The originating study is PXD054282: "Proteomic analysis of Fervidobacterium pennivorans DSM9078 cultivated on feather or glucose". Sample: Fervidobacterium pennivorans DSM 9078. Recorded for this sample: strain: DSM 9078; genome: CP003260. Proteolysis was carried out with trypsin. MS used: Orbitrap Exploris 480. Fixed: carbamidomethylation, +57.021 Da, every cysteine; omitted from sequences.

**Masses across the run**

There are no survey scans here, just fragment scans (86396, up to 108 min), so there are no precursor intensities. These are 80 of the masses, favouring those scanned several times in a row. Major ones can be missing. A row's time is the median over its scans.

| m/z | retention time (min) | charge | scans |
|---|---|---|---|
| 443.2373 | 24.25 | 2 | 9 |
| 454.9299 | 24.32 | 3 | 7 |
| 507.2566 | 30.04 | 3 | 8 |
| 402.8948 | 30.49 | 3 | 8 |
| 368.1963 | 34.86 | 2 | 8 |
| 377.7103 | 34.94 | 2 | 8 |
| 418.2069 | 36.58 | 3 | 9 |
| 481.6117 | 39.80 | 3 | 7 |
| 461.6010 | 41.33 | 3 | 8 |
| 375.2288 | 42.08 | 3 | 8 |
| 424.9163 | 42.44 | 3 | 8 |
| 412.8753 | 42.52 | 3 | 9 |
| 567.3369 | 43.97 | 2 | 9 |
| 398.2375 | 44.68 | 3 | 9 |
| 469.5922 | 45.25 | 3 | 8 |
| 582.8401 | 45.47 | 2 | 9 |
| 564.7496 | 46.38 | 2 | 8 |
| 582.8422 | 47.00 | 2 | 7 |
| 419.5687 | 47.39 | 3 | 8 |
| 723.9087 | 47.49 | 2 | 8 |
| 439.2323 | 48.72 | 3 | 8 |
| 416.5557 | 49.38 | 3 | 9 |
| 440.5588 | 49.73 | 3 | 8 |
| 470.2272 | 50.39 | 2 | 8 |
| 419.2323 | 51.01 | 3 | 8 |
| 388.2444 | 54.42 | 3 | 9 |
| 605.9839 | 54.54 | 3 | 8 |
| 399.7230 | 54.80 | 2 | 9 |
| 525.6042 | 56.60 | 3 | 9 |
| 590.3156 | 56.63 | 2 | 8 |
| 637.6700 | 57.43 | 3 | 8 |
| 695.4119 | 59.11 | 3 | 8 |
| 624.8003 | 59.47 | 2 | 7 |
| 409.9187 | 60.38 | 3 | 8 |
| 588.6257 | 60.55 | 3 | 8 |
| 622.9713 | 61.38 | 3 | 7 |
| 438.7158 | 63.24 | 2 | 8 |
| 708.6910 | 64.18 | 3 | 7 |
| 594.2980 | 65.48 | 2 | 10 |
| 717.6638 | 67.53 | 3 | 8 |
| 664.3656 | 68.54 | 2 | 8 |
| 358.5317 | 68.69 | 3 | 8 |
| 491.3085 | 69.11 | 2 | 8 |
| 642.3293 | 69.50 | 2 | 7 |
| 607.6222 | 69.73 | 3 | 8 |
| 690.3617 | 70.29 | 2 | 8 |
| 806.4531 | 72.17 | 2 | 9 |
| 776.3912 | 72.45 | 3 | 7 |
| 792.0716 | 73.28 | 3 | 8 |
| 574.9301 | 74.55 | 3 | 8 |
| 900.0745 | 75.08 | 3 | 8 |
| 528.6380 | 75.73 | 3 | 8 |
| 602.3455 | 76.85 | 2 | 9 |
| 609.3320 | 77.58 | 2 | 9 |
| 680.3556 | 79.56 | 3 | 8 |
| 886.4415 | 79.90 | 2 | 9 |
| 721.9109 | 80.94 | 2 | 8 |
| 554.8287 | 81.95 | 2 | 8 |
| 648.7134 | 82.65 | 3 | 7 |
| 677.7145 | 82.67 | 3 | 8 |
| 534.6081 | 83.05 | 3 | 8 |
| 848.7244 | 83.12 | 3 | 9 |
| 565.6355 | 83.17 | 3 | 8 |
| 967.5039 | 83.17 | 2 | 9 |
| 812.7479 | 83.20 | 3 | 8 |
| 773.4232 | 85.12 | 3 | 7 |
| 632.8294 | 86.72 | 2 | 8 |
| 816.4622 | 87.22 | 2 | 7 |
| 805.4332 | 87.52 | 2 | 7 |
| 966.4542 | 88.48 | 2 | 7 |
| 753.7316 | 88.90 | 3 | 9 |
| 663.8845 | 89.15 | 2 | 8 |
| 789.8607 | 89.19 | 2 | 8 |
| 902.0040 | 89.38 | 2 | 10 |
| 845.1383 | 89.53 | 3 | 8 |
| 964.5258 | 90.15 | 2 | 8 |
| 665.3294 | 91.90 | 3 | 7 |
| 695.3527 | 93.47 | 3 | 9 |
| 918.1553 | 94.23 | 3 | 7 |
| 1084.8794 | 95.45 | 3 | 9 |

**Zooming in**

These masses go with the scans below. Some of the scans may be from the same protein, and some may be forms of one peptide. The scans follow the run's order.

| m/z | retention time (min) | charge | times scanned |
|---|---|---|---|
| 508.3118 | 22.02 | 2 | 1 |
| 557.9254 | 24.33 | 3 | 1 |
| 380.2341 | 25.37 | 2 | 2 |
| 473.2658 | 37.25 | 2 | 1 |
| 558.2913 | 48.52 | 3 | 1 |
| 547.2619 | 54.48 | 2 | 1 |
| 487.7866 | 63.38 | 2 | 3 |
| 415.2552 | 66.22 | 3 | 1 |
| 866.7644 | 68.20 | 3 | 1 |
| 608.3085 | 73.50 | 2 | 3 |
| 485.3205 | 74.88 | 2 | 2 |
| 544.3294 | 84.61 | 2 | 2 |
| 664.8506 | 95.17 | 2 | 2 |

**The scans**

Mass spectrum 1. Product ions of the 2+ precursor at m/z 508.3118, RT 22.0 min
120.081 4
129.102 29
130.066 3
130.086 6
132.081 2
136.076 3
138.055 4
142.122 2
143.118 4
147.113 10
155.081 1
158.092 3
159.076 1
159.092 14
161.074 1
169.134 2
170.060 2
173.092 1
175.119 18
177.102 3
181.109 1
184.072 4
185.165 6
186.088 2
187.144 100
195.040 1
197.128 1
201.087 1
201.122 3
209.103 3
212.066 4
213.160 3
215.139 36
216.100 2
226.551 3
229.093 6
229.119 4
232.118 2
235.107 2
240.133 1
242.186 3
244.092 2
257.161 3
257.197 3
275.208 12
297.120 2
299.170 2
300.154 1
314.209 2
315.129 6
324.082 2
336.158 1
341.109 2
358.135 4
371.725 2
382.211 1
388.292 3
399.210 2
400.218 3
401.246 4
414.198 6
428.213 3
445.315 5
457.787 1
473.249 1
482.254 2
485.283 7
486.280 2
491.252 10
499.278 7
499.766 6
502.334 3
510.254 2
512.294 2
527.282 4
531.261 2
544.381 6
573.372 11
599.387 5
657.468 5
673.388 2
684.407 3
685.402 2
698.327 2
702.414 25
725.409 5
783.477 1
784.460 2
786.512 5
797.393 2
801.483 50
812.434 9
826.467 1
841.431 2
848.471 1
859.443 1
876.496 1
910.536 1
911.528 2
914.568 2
What each peak is:
187.14  a2
801.48  y7
215.14  b2
129.10  y1-H2O
702.41  y6
275.21  y2
573.37  y5
147.11  y1
130.09  y1-NH3
414.20  int VEAN
185.17  int LV-CO
315.13  int EAN
229.12  int VE
401.25  y7++
201.12  int VE-CO
242.19  int IK
428.21  int EANI
684.41  y6-H2O
388.29  y3
158.09  int AN-CO
502.33  y4
257.20  y2-H2O
213.16  int LV
186.09  int AN
314.21  b3
914.57  y8
784.46  y7-NH3
299.17  int ANI
297.12  int EAN-H2O
300.15  int VEA
783.48  y7-H2O
197.13  b2-H2O
201.09  int EA
173.09  int EA-CO
457.79  y8++
Leading candidate: TLVEANIKK (0.99)
Protein: Flagellar secretion chaperone FliS (Ferpe_1033, U3GJS3)

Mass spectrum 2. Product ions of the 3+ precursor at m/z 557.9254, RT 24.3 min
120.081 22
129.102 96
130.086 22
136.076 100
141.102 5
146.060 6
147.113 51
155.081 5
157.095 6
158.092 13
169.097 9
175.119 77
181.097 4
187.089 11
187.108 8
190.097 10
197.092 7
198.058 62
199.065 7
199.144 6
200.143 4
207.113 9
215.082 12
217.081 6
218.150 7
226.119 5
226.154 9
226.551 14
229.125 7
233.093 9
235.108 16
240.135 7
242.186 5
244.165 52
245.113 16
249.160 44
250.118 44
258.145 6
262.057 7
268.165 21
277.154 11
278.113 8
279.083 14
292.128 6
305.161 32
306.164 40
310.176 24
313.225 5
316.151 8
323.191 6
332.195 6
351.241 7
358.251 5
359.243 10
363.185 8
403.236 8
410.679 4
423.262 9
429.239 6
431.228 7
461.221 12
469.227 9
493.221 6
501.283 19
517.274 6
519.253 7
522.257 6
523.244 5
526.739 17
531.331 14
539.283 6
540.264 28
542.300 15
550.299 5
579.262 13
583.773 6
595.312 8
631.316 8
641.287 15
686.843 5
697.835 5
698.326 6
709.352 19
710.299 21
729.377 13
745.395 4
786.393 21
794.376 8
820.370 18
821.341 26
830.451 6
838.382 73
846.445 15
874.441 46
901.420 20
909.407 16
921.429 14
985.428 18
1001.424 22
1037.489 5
What each peak is:
136.08  immonium Y
129.10  y1-H2O
147.11  y1
250.12  a2
130.09  y1-NH3
909.41  y8
641.29  y11++
794.38  y7
403.24  y4
631.32  y6
278.11  b2
519.25  y9++
218.15  y2
517.27  y5
332.20  y3
583.77  y10++
697.84  y12++
1037.49  y9
Leading candidate: NYIDEKDYNNANAK (0.99)
Protein: Flagellar secretion chaperone FliS (Ferpe_1033, U3GJS3)
Likely interfering peptide: MM(ox)ENGDIYK, 2+, precursor 558.74. Ions: b2 279.08, y2 310.18, y3 423.26, y5 595.31, y6 709.35, y8 985.43

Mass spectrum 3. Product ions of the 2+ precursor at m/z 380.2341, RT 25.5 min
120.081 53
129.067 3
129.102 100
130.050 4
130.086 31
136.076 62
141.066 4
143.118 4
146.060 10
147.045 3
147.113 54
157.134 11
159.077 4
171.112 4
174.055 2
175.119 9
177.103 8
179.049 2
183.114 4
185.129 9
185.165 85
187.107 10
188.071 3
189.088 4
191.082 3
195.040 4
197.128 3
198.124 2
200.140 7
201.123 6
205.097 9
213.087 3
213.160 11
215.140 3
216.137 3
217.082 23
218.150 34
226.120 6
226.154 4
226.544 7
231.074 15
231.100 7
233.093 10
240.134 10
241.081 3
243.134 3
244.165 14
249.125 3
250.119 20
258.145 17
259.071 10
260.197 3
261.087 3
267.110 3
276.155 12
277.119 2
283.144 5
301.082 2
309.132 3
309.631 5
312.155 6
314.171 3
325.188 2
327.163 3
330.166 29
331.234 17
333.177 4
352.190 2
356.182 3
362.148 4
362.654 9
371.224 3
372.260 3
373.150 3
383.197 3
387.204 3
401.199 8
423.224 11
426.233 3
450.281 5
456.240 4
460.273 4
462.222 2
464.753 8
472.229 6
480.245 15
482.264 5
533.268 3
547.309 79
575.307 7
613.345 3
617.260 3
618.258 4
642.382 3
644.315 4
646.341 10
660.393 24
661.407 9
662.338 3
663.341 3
What each peak is:
129.10  y1-H2O
185.17  a2
547.31  y5
147.11  y1
130.09  y1-NH3
330.17  int LSE
660.39  y6
331.23  y3
213.16  b2
312.16  int LSE-H2O
482.26  b5-H2O
460.27  y4
314.17  int EAL
371.22  prec-H2O++
260.20  y2
642.38  y6-H2O
Leading candidate: VLSEALK (0.75); IVESLAK (0.10); VLTAVEK (0.05)
Protein: Flagellar hook-basal body complex protein FliE (fliE, A0A7V4KDV4), if the peptide is right

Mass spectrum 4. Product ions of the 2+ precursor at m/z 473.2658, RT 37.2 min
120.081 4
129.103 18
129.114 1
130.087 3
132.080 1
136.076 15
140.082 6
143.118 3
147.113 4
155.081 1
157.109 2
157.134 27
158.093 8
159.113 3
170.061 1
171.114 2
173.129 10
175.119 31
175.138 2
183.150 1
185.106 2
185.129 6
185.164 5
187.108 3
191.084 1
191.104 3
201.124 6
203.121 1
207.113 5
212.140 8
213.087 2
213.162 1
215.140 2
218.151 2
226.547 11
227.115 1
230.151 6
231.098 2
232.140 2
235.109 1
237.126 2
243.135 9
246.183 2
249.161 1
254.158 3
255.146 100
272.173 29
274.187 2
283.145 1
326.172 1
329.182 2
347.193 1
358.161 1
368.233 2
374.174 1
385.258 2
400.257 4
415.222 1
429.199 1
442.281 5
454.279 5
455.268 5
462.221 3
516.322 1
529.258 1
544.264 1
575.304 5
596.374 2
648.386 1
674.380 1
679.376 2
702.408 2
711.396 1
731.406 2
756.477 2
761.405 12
What each peak is:
157.13  a2
129.10  y1-H2O
761.41  y7
185.13  b2
201.12  y2-NH3
575.30  y5
147.11  y1
462.22  y4
130.09  y1-NH3
218.15  y2
329.18  y3-H2O
347.19  y3
674.38  y6
Leading candidate: AISVIDEAK (0.99)
Protein: Flagellar secretion chaperone FliS (Ferpe_1033, U3GJS3)

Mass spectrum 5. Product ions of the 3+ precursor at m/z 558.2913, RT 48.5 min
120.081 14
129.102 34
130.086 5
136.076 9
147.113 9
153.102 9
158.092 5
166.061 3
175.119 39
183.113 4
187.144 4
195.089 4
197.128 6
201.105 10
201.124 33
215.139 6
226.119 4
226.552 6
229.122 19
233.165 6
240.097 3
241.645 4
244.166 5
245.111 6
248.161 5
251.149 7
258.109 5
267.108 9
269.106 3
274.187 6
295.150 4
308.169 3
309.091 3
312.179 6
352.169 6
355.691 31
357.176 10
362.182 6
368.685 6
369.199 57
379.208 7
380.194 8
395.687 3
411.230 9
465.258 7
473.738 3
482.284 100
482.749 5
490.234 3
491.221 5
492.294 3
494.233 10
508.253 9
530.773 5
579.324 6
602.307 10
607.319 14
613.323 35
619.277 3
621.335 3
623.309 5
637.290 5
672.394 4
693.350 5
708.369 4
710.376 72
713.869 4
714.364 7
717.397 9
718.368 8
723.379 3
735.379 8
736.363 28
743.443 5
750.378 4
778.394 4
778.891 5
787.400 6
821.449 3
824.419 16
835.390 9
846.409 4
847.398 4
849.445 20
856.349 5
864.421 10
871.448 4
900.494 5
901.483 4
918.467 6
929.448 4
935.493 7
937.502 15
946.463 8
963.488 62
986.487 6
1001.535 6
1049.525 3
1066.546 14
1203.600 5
What each peak is: -
Leading candidate: unknown

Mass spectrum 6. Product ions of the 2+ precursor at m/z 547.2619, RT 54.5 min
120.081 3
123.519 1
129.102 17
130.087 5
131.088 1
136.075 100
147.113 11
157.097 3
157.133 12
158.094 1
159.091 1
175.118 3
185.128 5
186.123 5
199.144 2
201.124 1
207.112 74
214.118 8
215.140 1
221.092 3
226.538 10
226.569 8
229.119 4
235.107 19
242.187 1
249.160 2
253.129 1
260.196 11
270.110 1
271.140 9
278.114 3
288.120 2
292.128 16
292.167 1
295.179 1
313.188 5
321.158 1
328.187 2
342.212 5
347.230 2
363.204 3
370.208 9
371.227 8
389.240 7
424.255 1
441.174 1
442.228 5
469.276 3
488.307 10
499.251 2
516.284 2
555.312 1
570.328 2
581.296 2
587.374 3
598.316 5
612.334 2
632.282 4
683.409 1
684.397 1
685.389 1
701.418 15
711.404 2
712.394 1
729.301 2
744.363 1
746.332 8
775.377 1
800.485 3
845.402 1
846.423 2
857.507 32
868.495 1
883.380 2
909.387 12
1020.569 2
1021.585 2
What each peak is:
136.08  immonium Y
157.13  a2
909.39  y6
746.33  y5
185.13  b2
632.28  y4
175.12  y1
729.30  y5-NH3
441.17  int YNY
321.16  y2-NH3
158.09  y1-NH3
Leading candidate: ALYNYMYR (0.95)
Protein: Flagellar secretion chaperone FliS (Ferpe_1033, U3GJS3)
Likely interfering peptide: AYGVNVVEIK, 2+, precursor 546.31. Ions: y1 147.11, b2 235.11, y2 260.20, b3 292.13, y3 389.24, y4 488.31, y5 587.37, y6 701.42, y7 800.49, y8 857.51, y9 1020.57

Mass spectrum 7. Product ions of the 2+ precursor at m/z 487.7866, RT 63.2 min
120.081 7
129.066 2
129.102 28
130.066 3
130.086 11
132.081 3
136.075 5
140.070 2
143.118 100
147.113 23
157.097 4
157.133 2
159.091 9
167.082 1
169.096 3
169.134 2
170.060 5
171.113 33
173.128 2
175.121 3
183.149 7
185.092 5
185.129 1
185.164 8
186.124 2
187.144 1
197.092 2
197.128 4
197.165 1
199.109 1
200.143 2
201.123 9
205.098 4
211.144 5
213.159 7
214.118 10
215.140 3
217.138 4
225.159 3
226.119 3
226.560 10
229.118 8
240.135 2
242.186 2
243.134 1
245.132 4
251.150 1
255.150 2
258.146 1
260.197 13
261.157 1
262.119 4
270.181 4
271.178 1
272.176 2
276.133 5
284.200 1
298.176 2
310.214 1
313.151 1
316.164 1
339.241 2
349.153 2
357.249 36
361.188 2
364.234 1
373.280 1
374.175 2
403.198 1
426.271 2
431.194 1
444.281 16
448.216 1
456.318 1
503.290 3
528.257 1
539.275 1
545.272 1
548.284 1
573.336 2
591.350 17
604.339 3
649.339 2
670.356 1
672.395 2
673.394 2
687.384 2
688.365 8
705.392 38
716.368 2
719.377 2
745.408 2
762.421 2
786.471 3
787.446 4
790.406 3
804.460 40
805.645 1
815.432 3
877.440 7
What each peak is:
143.12  a2
804.46  y7
705.39  y6
357.25  y3
171.11  b2
129.10  y1-H2O
147.11  y1
591.35  y5
444.28  y4
260.20  y2
130.09  y1-NH3
214.12  int VN
185.16  int IV-CO
688.37  y6-NH3
213.16  int IV
120.08  immonium F
183.15  int PI-CO
211.14  int PI
185.09  int SP
262.12  int NF
270.18  b3
157.10  int SP-CO
361.19  int VNF
242.19  a3
298.18  int SPI
186.12  int VN-CO
426.27  y4-H2O
339.24  y3-H2O
573.34  y5-H2O
349.15  int NFS
687.38  y6-H2O
448.22  int VNFS
167.08  int SP-H2O
Leading candidate: GIVNFSPIK (0.99)
Protein: Redox-sensing transcriptional repressor Rex (rex, H9UBS4)

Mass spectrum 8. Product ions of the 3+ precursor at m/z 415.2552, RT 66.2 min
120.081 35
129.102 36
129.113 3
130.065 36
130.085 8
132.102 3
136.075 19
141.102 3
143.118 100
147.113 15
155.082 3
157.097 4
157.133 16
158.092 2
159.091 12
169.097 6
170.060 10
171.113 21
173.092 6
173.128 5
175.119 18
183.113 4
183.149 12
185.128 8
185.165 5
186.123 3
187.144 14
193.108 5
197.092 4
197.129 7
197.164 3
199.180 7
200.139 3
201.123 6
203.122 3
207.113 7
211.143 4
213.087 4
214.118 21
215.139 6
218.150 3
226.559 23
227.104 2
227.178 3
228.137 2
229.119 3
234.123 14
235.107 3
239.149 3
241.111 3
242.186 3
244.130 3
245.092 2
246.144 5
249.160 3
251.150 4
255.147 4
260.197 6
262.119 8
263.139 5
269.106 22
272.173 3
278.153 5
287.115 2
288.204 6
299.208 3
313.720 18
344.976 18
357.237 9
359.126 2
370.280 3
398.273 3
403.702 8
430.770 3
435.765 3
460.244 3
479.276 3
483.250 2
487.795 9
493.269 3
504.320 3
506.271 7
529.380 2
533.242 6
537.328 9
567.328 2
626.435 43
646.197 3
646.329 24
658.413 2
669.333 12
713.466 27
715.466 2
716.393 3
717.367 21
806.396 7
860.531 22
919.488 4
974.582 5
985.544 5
Compared with scan 7, the neutral mass is about 269.19 Da heavier. The peaks in common include scan 7's b2. Shifted by that mass: that scan's y2 to 529.38 (y4 here), y3 to 626.44 (y5 here), y4 to 713.47 (y6 here), y5 to 860.53 (y7 here), y6 to 974.58 (y8 here).
What each peak is:
143.12  a2
626.44  y5
120.08  immonium F
713.47  y6
860.53  y7
171.11  b2
175.12  y1
313.72  y5++
537.33  y9++
487.80  y8++
357.24  y6++
288.20  y2
974.58  y8
479.28  y8-NH3++
430.77  y7++
242.19  a3
129.11  immonium R
200.14  y3-NH3++
529.38  y4
158.09  y1-NH3
Leading candidate: GIVNFSPIKLR (0.99)
Protein: Redox-sensing transcriptional repressor Rex (rex, H9UBS4)

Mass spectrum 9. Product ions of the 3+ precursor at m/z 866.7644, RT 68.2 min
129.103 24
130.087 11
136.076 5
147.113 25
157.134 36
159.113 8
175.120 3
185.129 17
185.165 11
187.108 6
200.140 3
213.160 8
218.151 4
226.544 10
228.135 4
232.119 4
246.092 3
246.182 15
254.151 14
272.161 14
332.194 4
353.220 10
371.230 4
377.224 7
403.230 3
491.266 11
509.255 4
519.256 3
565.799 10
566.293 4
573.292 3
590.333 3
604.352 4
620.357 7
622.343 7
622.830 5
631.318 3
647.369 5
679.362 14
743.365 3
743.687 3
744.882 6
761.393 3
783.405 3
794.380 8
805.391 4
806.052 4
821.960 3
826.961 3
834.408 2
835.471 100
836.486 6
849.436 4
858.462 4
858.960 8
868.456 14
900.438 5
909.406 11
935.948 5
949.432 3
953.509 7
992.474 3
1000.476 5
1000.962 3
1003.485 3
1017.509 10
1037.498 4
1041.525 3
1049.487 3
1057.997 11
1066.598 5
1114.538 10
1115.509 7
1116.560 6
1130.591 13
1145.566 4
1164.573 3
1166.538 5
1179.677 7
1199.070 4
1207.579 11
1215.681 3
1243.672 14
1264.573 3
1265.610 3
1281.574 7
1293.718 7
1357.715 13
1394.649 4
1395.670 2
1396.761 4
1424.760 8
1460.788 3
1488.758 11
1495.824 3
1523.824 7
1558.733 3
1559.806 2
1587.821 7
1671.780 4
Against scan 2, the neutral mass is about 926.52 Da heavier. The peaks in common include scan 2's y2, y3, y4, y6, y7, y8, y9 and y9++.
What each peak is:
157.13  a2
147.11  y1
129.10  y1-H2O
185.13  b2
254.15  b3-H2O
272.16  b3
1058.00  y18++
909.41  y8
1207.58  y21++
130.09  y1-NH3
353.22  b4-H2O
1114.54  y19++
794.38  y7
1281.57  y11
1000.48  y17++
1166.54  y10
136.08  immonium Y
900.44  y15++
935.95  y16++
371.23  b4
805.39  y21+++
332.19  y3
1394.65  y12
1199.07  y21-NH3++
218.15  y2
1037.50  y9
1671.78  y14
403.23  y4
631.32  y6
200.14  y2-H2O
519.26  y9++
Leading candidate: AISVIDEAKNYIDEKDYNNANAK (0.99)
Protein: Flagellar secretion chaperone FliS (Ferpe_1033, U3GJS3)

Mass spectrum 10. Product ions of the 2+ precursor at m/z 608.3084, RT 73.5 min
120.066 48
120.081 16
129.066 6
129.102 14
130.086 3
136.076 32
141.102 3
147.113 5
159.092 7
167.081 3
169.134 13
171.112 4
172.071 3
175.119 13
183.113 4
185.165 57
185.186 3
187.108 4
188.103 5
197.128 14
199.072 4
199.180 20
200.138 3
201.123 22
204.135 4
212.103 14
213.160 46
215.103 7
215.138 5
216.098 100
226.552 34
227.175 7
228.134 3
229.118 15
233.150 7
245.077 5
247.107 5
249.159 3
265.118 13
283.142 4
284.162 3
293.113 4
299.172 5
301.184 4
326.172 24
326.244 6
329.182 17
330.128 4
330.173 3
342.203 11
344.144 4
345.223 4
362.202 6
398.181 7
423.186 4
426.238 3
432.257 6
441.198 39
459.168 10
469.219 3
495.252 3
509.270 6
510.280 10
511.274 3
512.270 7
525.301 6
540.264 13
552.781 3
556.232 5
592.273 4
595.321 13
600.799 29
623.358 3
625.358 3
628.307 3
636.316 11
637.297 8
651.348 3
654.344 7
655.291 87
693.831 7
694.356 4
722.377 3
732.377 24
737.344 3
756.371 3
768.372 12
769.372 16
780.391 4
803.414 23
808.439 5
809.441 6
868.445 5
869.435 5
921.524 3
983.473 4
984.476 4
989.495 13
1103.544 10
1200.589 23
What each peak is:
216.10  b2
655.29  int PVEDVD
120.07  y1
441.20  int PVED
326.17  int PVE
329.18  b3
769.37  b7
540.26  int PVEDV
233.15  y2
654.34  b6
525.30  b5
869.44  y8-H2O
188.10  a2
868.45  b8
215.14  y2-H2O
199.07  b2-NH3
330.13  int DVD
984.48  b9 isotope
983.47  b9
344.14  int VED
301.18  a3
426.24  b4
Leading candidate: TNIPVEDVDIT (0.99)
Protein: Redox-sensing transcriptional repressor Rex (rex, H9UBS4)

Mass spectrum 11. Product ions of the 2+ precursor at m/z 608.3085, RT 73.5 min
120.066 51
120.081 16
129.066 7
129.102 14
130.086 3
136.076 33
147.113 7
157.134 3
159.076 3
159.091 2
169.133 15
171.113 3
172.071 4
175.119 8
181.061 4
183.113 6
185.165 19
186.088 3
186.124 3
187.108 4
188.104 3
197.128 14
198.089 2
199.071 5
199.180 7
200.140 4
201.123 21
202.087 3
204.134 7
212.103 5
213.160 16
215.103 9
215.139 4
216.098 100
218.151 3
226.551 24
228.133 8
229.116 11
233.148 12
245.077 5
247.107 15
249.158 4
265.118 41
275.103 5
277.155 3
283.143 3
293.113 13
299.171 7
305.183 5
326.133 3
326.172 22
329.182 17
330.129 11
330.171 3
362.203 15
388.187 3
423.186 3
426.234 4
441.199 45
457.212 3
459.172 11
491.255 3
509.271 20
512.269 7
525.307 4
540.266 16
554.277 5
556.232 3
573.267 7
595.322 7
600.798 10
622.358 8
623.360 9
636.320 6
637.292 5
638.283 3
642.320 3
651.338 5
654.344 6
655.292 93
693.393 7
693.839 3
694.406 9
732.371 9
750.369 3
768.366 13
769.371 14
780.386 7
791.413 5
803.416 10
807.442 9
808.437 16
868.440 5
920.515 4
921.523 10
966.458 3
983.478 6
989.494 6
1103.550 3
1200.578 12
Same precursor as scan 10 and at about the same time. Recurring here: that scan's b4, b5, b6, b7, b8, b9, y1 and y2.
What each peak is:
216.10  b2
655.29  int PVEDVD
120.07  y1
441.20  int PVED
326.17  int PVE
329.18  b3
540.27  int PVEDV
769.37  b7
233.15  y2
459.17  int EDVD
330.13  int DVD
983.48  b9
654.34  b6
199.07  b2-NH3
868.44  b8
426.23  b4
215.14  y2-H2O
525.31  b5
188.10  a2
198.09  b2-H2O
Leading candidate: TNIPVEDVDIT (0.99)
Protein: Redox-sensing transcriptional repressor Rex (rex, H9UBS4)

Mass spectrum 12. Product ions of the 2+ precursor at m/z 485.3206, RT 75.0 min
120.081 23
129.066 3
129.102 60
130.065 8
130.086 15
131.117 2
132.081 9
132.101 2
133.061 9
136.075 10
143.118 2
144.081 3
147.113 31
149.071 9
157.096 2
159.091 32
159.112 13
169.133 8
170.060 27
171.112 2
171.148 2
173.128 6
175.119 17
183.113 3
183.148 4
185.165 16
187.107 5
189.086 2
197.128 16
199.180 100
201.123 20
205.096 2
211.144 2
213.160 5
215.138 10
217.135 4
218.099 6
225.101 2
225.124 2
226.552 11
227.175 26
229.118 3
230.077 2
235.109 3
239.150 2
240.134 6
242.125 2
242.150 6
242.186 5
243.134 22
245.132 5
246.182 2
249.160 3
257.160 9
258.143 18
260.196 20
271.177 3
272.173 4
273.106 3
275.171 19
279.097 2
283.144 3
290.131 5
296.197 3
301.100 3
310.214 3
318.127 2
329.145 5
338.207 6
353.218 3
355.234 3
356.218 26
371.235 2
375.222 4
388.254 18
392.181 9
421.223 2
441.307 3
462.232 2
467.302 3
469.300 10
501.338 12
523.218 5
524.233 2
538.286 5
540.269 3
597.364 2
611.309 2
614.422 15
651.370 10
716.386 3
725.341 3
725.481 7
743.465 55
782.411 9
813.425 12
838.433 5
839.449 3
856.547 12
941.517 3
What each peak is:
199.18  a2
129.10  y1-H2O
743.47  y6
147.11  y1
227.18  b2
356.22  b3
275.17  y2
388.25  y3
258.14  y2-NH3
130.09  y1-NH3
614.42  y5
501.34  y4
856.55  y7
469.30  b4
257.16  y2-H2O
338.21  b3-H2O
441.31  a4
355.23  int LLQ
Leading candidate: LIELLLQK (0.99)
Protein: Flagellar secretion chaperone FliS (Ferpe_1033, U3GJS3)
Likely interfering peptide: WMLYDIK, 2+, precursor 484.75. Ions: y2 260.20, b2 318.13, y3 375.22, y4 538.29, y5 651.37, y6 782.41

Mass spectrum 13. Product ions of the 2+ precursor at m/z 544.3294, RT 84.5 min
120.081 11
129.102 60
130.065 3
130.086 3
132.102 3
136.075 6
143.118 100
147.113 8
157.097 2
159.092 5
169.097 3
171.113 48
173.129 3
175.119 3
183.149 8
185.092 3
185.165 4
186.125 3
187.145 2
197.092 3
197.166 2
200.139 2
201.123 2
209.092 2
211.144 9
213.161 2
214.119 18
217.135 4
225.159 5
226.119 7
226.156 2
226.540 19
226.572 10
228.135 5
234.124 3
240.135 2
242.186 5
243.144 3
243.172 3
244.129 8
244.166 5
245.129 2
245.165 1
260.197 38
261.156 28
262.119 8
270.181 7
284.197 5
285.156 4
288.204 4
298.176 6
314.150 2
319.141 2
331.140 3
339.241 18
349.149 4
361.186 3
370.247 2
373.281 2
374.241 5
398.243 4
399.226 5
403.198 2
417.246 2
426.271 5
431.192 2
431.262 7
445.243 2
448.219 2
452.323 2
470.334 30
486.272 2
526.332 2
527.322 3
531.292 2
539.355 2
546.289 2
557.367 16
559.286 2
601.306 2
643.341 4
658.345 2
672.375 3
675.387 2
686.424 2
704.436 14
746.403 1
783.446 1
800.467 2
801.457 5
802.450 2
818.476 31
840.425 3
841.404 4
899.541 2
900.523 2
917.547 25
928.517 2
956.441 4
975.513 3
Compared with scan 7, the neutral mass is about 113.09 Da heavier. The peaks in common include that scan's b2 and b3. Moved by the same mass: that scan's y1 to 260.20 (y2 here), y2 to 373.28 (y3 here), y3 to 470.33 (y4 here), y4 to 557.37 (y5 here), y5 to 704.44 (y6 here).
What each peak is:
143.12  a2
171.11  b2
260.20  y2
818.48  y7
470.33  y4
917.55  y8
339.24  int PIK
214.12  int VN
557.37  y5
704.44  y6
120.08  immonium F
211.14  int PI
183.15  int PI-CO
262.12  int NF
270.18  b3
298.18  int SPI
801.46  y7-NH3
242.19  a3
426.27  int SPIK
349.15  int NFS
185.17  int IV-CO
243.17  y2-NH3
186.13  int VN-CO
361.19  int VNF
234.12  int NF-CO
132.10  y1
185.09  int SP
331.14  int NFS-H2O
900.52  y8-NH3
531.29  b5
448.22  int VNFS
800.47  y7-H2O
445.24  int FSPI
213.16  int IV
373.28  y3
157.10  int SP-CO
686.42  y6-H2O
452.32  y4-H2O
899.54  y8-H2O
539.36  y5-H2O
Leading candidate: GIVNFSPIKL (0.99)
Protein: Redox-sensing transcriptional repressor Rex (rex, H9UBS4)

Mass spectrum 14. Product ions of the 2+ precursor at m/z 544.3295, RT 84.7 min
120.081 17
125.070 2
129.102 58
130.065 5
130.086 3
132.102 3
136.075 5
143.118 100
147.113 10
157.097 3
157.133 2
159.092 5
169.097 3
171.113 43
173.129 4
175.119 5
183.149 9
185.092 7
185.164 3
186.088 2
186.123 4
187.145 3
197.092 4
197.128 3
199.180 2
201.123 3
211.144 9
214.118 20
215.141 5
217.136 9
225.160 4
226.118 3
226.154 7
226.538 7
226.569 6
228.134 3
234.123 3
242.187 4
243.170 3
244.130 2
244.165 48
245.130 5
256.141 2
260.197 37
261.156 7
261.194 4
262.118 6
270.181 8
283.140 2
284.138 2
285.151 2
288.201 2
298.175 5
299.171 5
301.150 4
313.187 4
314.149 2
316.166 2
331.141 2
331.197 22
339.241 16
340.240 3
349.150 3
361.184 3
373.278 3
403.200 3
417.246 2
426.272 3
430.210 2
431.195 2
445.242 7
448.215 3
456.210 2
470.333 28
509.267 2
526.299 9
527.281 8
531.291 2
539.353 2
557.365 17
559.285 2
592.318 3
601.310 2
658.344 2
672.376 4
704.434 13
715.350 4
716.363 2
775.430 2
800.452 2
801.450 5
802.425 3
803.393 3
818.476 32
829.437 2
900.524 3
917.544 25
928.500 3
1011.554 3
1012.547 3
Same precursor as scan 13 and at about the same time. The peaks in common include scan 13's y1, y2, y3, y4, y5, y6, y7 and y8.
What each peak is:
143.12  a2
171.11  b2
260.20  y2
818.48  y7
470.33  y4
917.54  y8
214.12  int VN
120.08  immonium F
557.37  y5
339.24  int PIK
704.43  y6
183.15  int PI-CO
211.14  int PI
270.18  b3
185.09  int SP
445.24  int FSPI
262.12  int NF
801.45  y7-NH3
298.18  int SPI
242.19  a3
186.12  int VN-CO
243.17  y2-NH3
361.18  int VNF
157.10  int SP-CO
349.15  int NFS
426.27  int SPIK
900.52  y8-NH3
132.10  y1
373.28  y3
234.12  int NF-CO
448.22  int VNFS
539.35  y5-H2O
331.14  int NFS-H2O
531.29  b5
Leading candidate: GIVNFSPIKL (0.99)
Protein: Redox-sensing transcriptional repressor Rex (rex, H9UBS4)

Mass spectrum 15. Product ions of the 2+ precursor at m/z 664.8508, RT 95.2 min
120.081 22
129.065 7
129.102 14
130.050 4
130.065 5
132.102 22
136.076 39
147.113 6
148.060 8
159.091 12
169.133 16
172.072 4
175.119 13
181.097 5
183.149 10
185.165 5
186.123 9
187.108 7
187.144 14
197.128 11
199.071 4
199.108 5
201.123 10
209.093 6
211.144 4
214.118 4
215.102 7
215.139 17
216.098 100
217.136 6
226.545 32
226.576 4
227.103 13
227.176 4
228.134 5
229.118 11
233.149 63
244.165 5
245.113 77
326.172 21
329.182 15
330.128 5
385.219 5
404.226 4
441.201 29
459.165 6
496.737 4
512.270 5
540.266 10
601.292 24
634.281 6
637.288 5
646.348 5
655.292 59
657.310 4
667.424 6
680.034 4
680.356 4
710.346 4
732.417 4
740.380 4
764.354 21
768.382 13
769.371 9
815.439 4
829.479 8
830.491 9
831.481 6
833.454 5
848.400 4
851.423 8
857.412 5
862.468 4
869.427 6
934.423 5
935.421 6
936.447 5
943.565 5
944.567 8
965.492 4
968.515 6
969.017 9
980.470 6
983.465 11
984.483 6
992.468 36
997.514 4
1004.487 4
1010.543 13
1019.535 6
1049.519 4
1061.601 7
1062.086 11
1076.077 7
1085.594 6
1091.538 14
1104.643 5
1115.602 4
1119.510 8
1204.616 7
Against scan 11, the neutral mass is about 113.08 Da heavier. Shared peaks include scan 11's b2, b3, b7 and b9. Shifted by that mass: that scan's y1 to 233.15 (y2 here).
What each peak is:
216.10  b2
233.15  y2
655.29  int PVEDVD
132.10  y1
326.17  int PVE
215.14  y2-H2O
329.18  b3
983.47  b9
540.27  int PVEDV
769.37  b7
330.13  int DVD
199.07  b2-NH3
Leading candidate: TNIPVEDVDITL (0.99)
Protein: Redox-sensing transcriptional repressor Rex (rex, H9UBS4)

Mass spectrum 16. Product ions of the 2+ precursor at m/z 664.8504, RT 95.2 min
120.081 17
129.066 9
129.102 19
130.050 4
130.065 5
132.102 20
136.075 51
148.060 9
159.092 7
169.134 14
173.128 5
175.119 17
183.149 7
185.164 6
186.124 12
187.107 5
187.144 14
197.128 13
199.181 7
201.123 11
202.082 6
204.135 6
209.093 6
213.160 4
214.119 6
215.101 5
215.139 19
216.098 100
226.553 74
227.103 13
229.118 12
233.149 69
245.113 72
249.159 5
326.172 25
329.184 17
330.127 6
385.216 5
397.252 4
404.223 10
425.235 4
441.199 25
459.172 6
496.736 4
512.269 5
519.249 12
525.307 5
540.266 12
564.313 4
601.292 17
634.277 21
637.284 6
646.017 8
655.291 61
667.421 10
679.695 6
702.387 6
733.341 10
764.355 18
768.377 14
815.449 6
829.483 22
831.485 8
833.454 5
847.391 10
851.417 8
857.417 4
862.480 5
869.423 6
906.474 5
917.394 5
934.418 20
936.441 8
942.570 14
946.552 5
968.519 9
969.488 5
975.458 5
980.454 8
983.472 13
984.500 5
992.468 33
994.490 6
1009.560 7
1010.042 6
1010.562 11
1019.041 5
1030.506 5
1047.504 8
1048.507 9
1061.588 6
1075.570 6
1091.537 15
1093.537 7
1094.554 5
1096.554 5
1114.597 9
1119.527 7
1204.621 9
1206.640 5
The same precursor as scan 15 and at about the same time. The peaks in common include scan 15's b2, b3, b9, y1 and y2.
What each peak is:
216.10  b2
233.15  y2
132.10  y1
215.14  y2-H2O
329.18  b3
983.47  b9
851.42  b8-NH3
525.31  b5
1096.55  b10
Leading candidate: TNIPVEDVDITL (0.99)
Protein: Redox-sensing transcriptional repressor Rex (rex, H9UBS4)

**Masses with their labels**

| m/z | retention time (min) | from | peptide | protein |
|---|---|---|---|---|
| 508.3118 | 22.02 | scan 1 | TLVEANIKK | Flagellar secretion chaperone FliS (U3GJS3) |
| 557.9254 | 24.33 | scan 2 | NYIDEKDYNNANAK | Flagellar secretion chaperone FliS (U3GJS3) |
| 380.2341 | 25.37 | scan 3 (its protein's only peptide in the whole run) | VLSEALK (uncertain) | fliE, if the peptide is right (rests on one peptide) |
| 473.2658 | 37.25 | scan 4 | AISVIDEAK | Flagellar secretion chaperone FliS (U3GJS3) |
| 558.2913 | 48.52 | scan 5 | unlabelled | - |
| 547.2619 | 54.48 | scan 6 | ALYNYMYR | Flagellar secretion chaperone FliS (U3GJS3) |
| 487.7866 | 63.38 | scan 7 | GIVNFSPIK | rex |
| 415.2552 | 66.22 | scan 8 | GIVNFSPIKLR | rex |
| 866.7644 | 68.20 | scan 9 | AISVIDEAKNYIDEKDYNNANAK | Flagellar secretion chaperone FliS (U3GJS3) |
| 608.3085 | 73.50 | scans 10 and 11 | TNIPVEDVDIT | rex |
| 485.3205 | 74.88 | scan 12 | LIELLLQK | Flagellar secretion chaperone FliS (U3GJS3) |
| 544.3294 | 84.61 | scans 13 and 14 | GIVNFSPIKL | rex |
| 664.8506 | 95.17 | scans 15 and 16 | TNIPVEDVDITL | rex |

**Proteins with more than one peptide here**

- Scans 1, 2, 4, 6, 9 and 12: 6 peptides of Flagellar secretion chaperone FliS (Ferpe_1033, U3GJS3). These scans cover residues 16-46 and 75-91 of its 135 residues.
- Scans 7, 8, 10, 11, 13, 14, 15 and 16: 5 peptides of Redox-sensing transcriptional repressor Rex (rex, H9UBS4). These scans cover residues 169-191 of its 214 residues.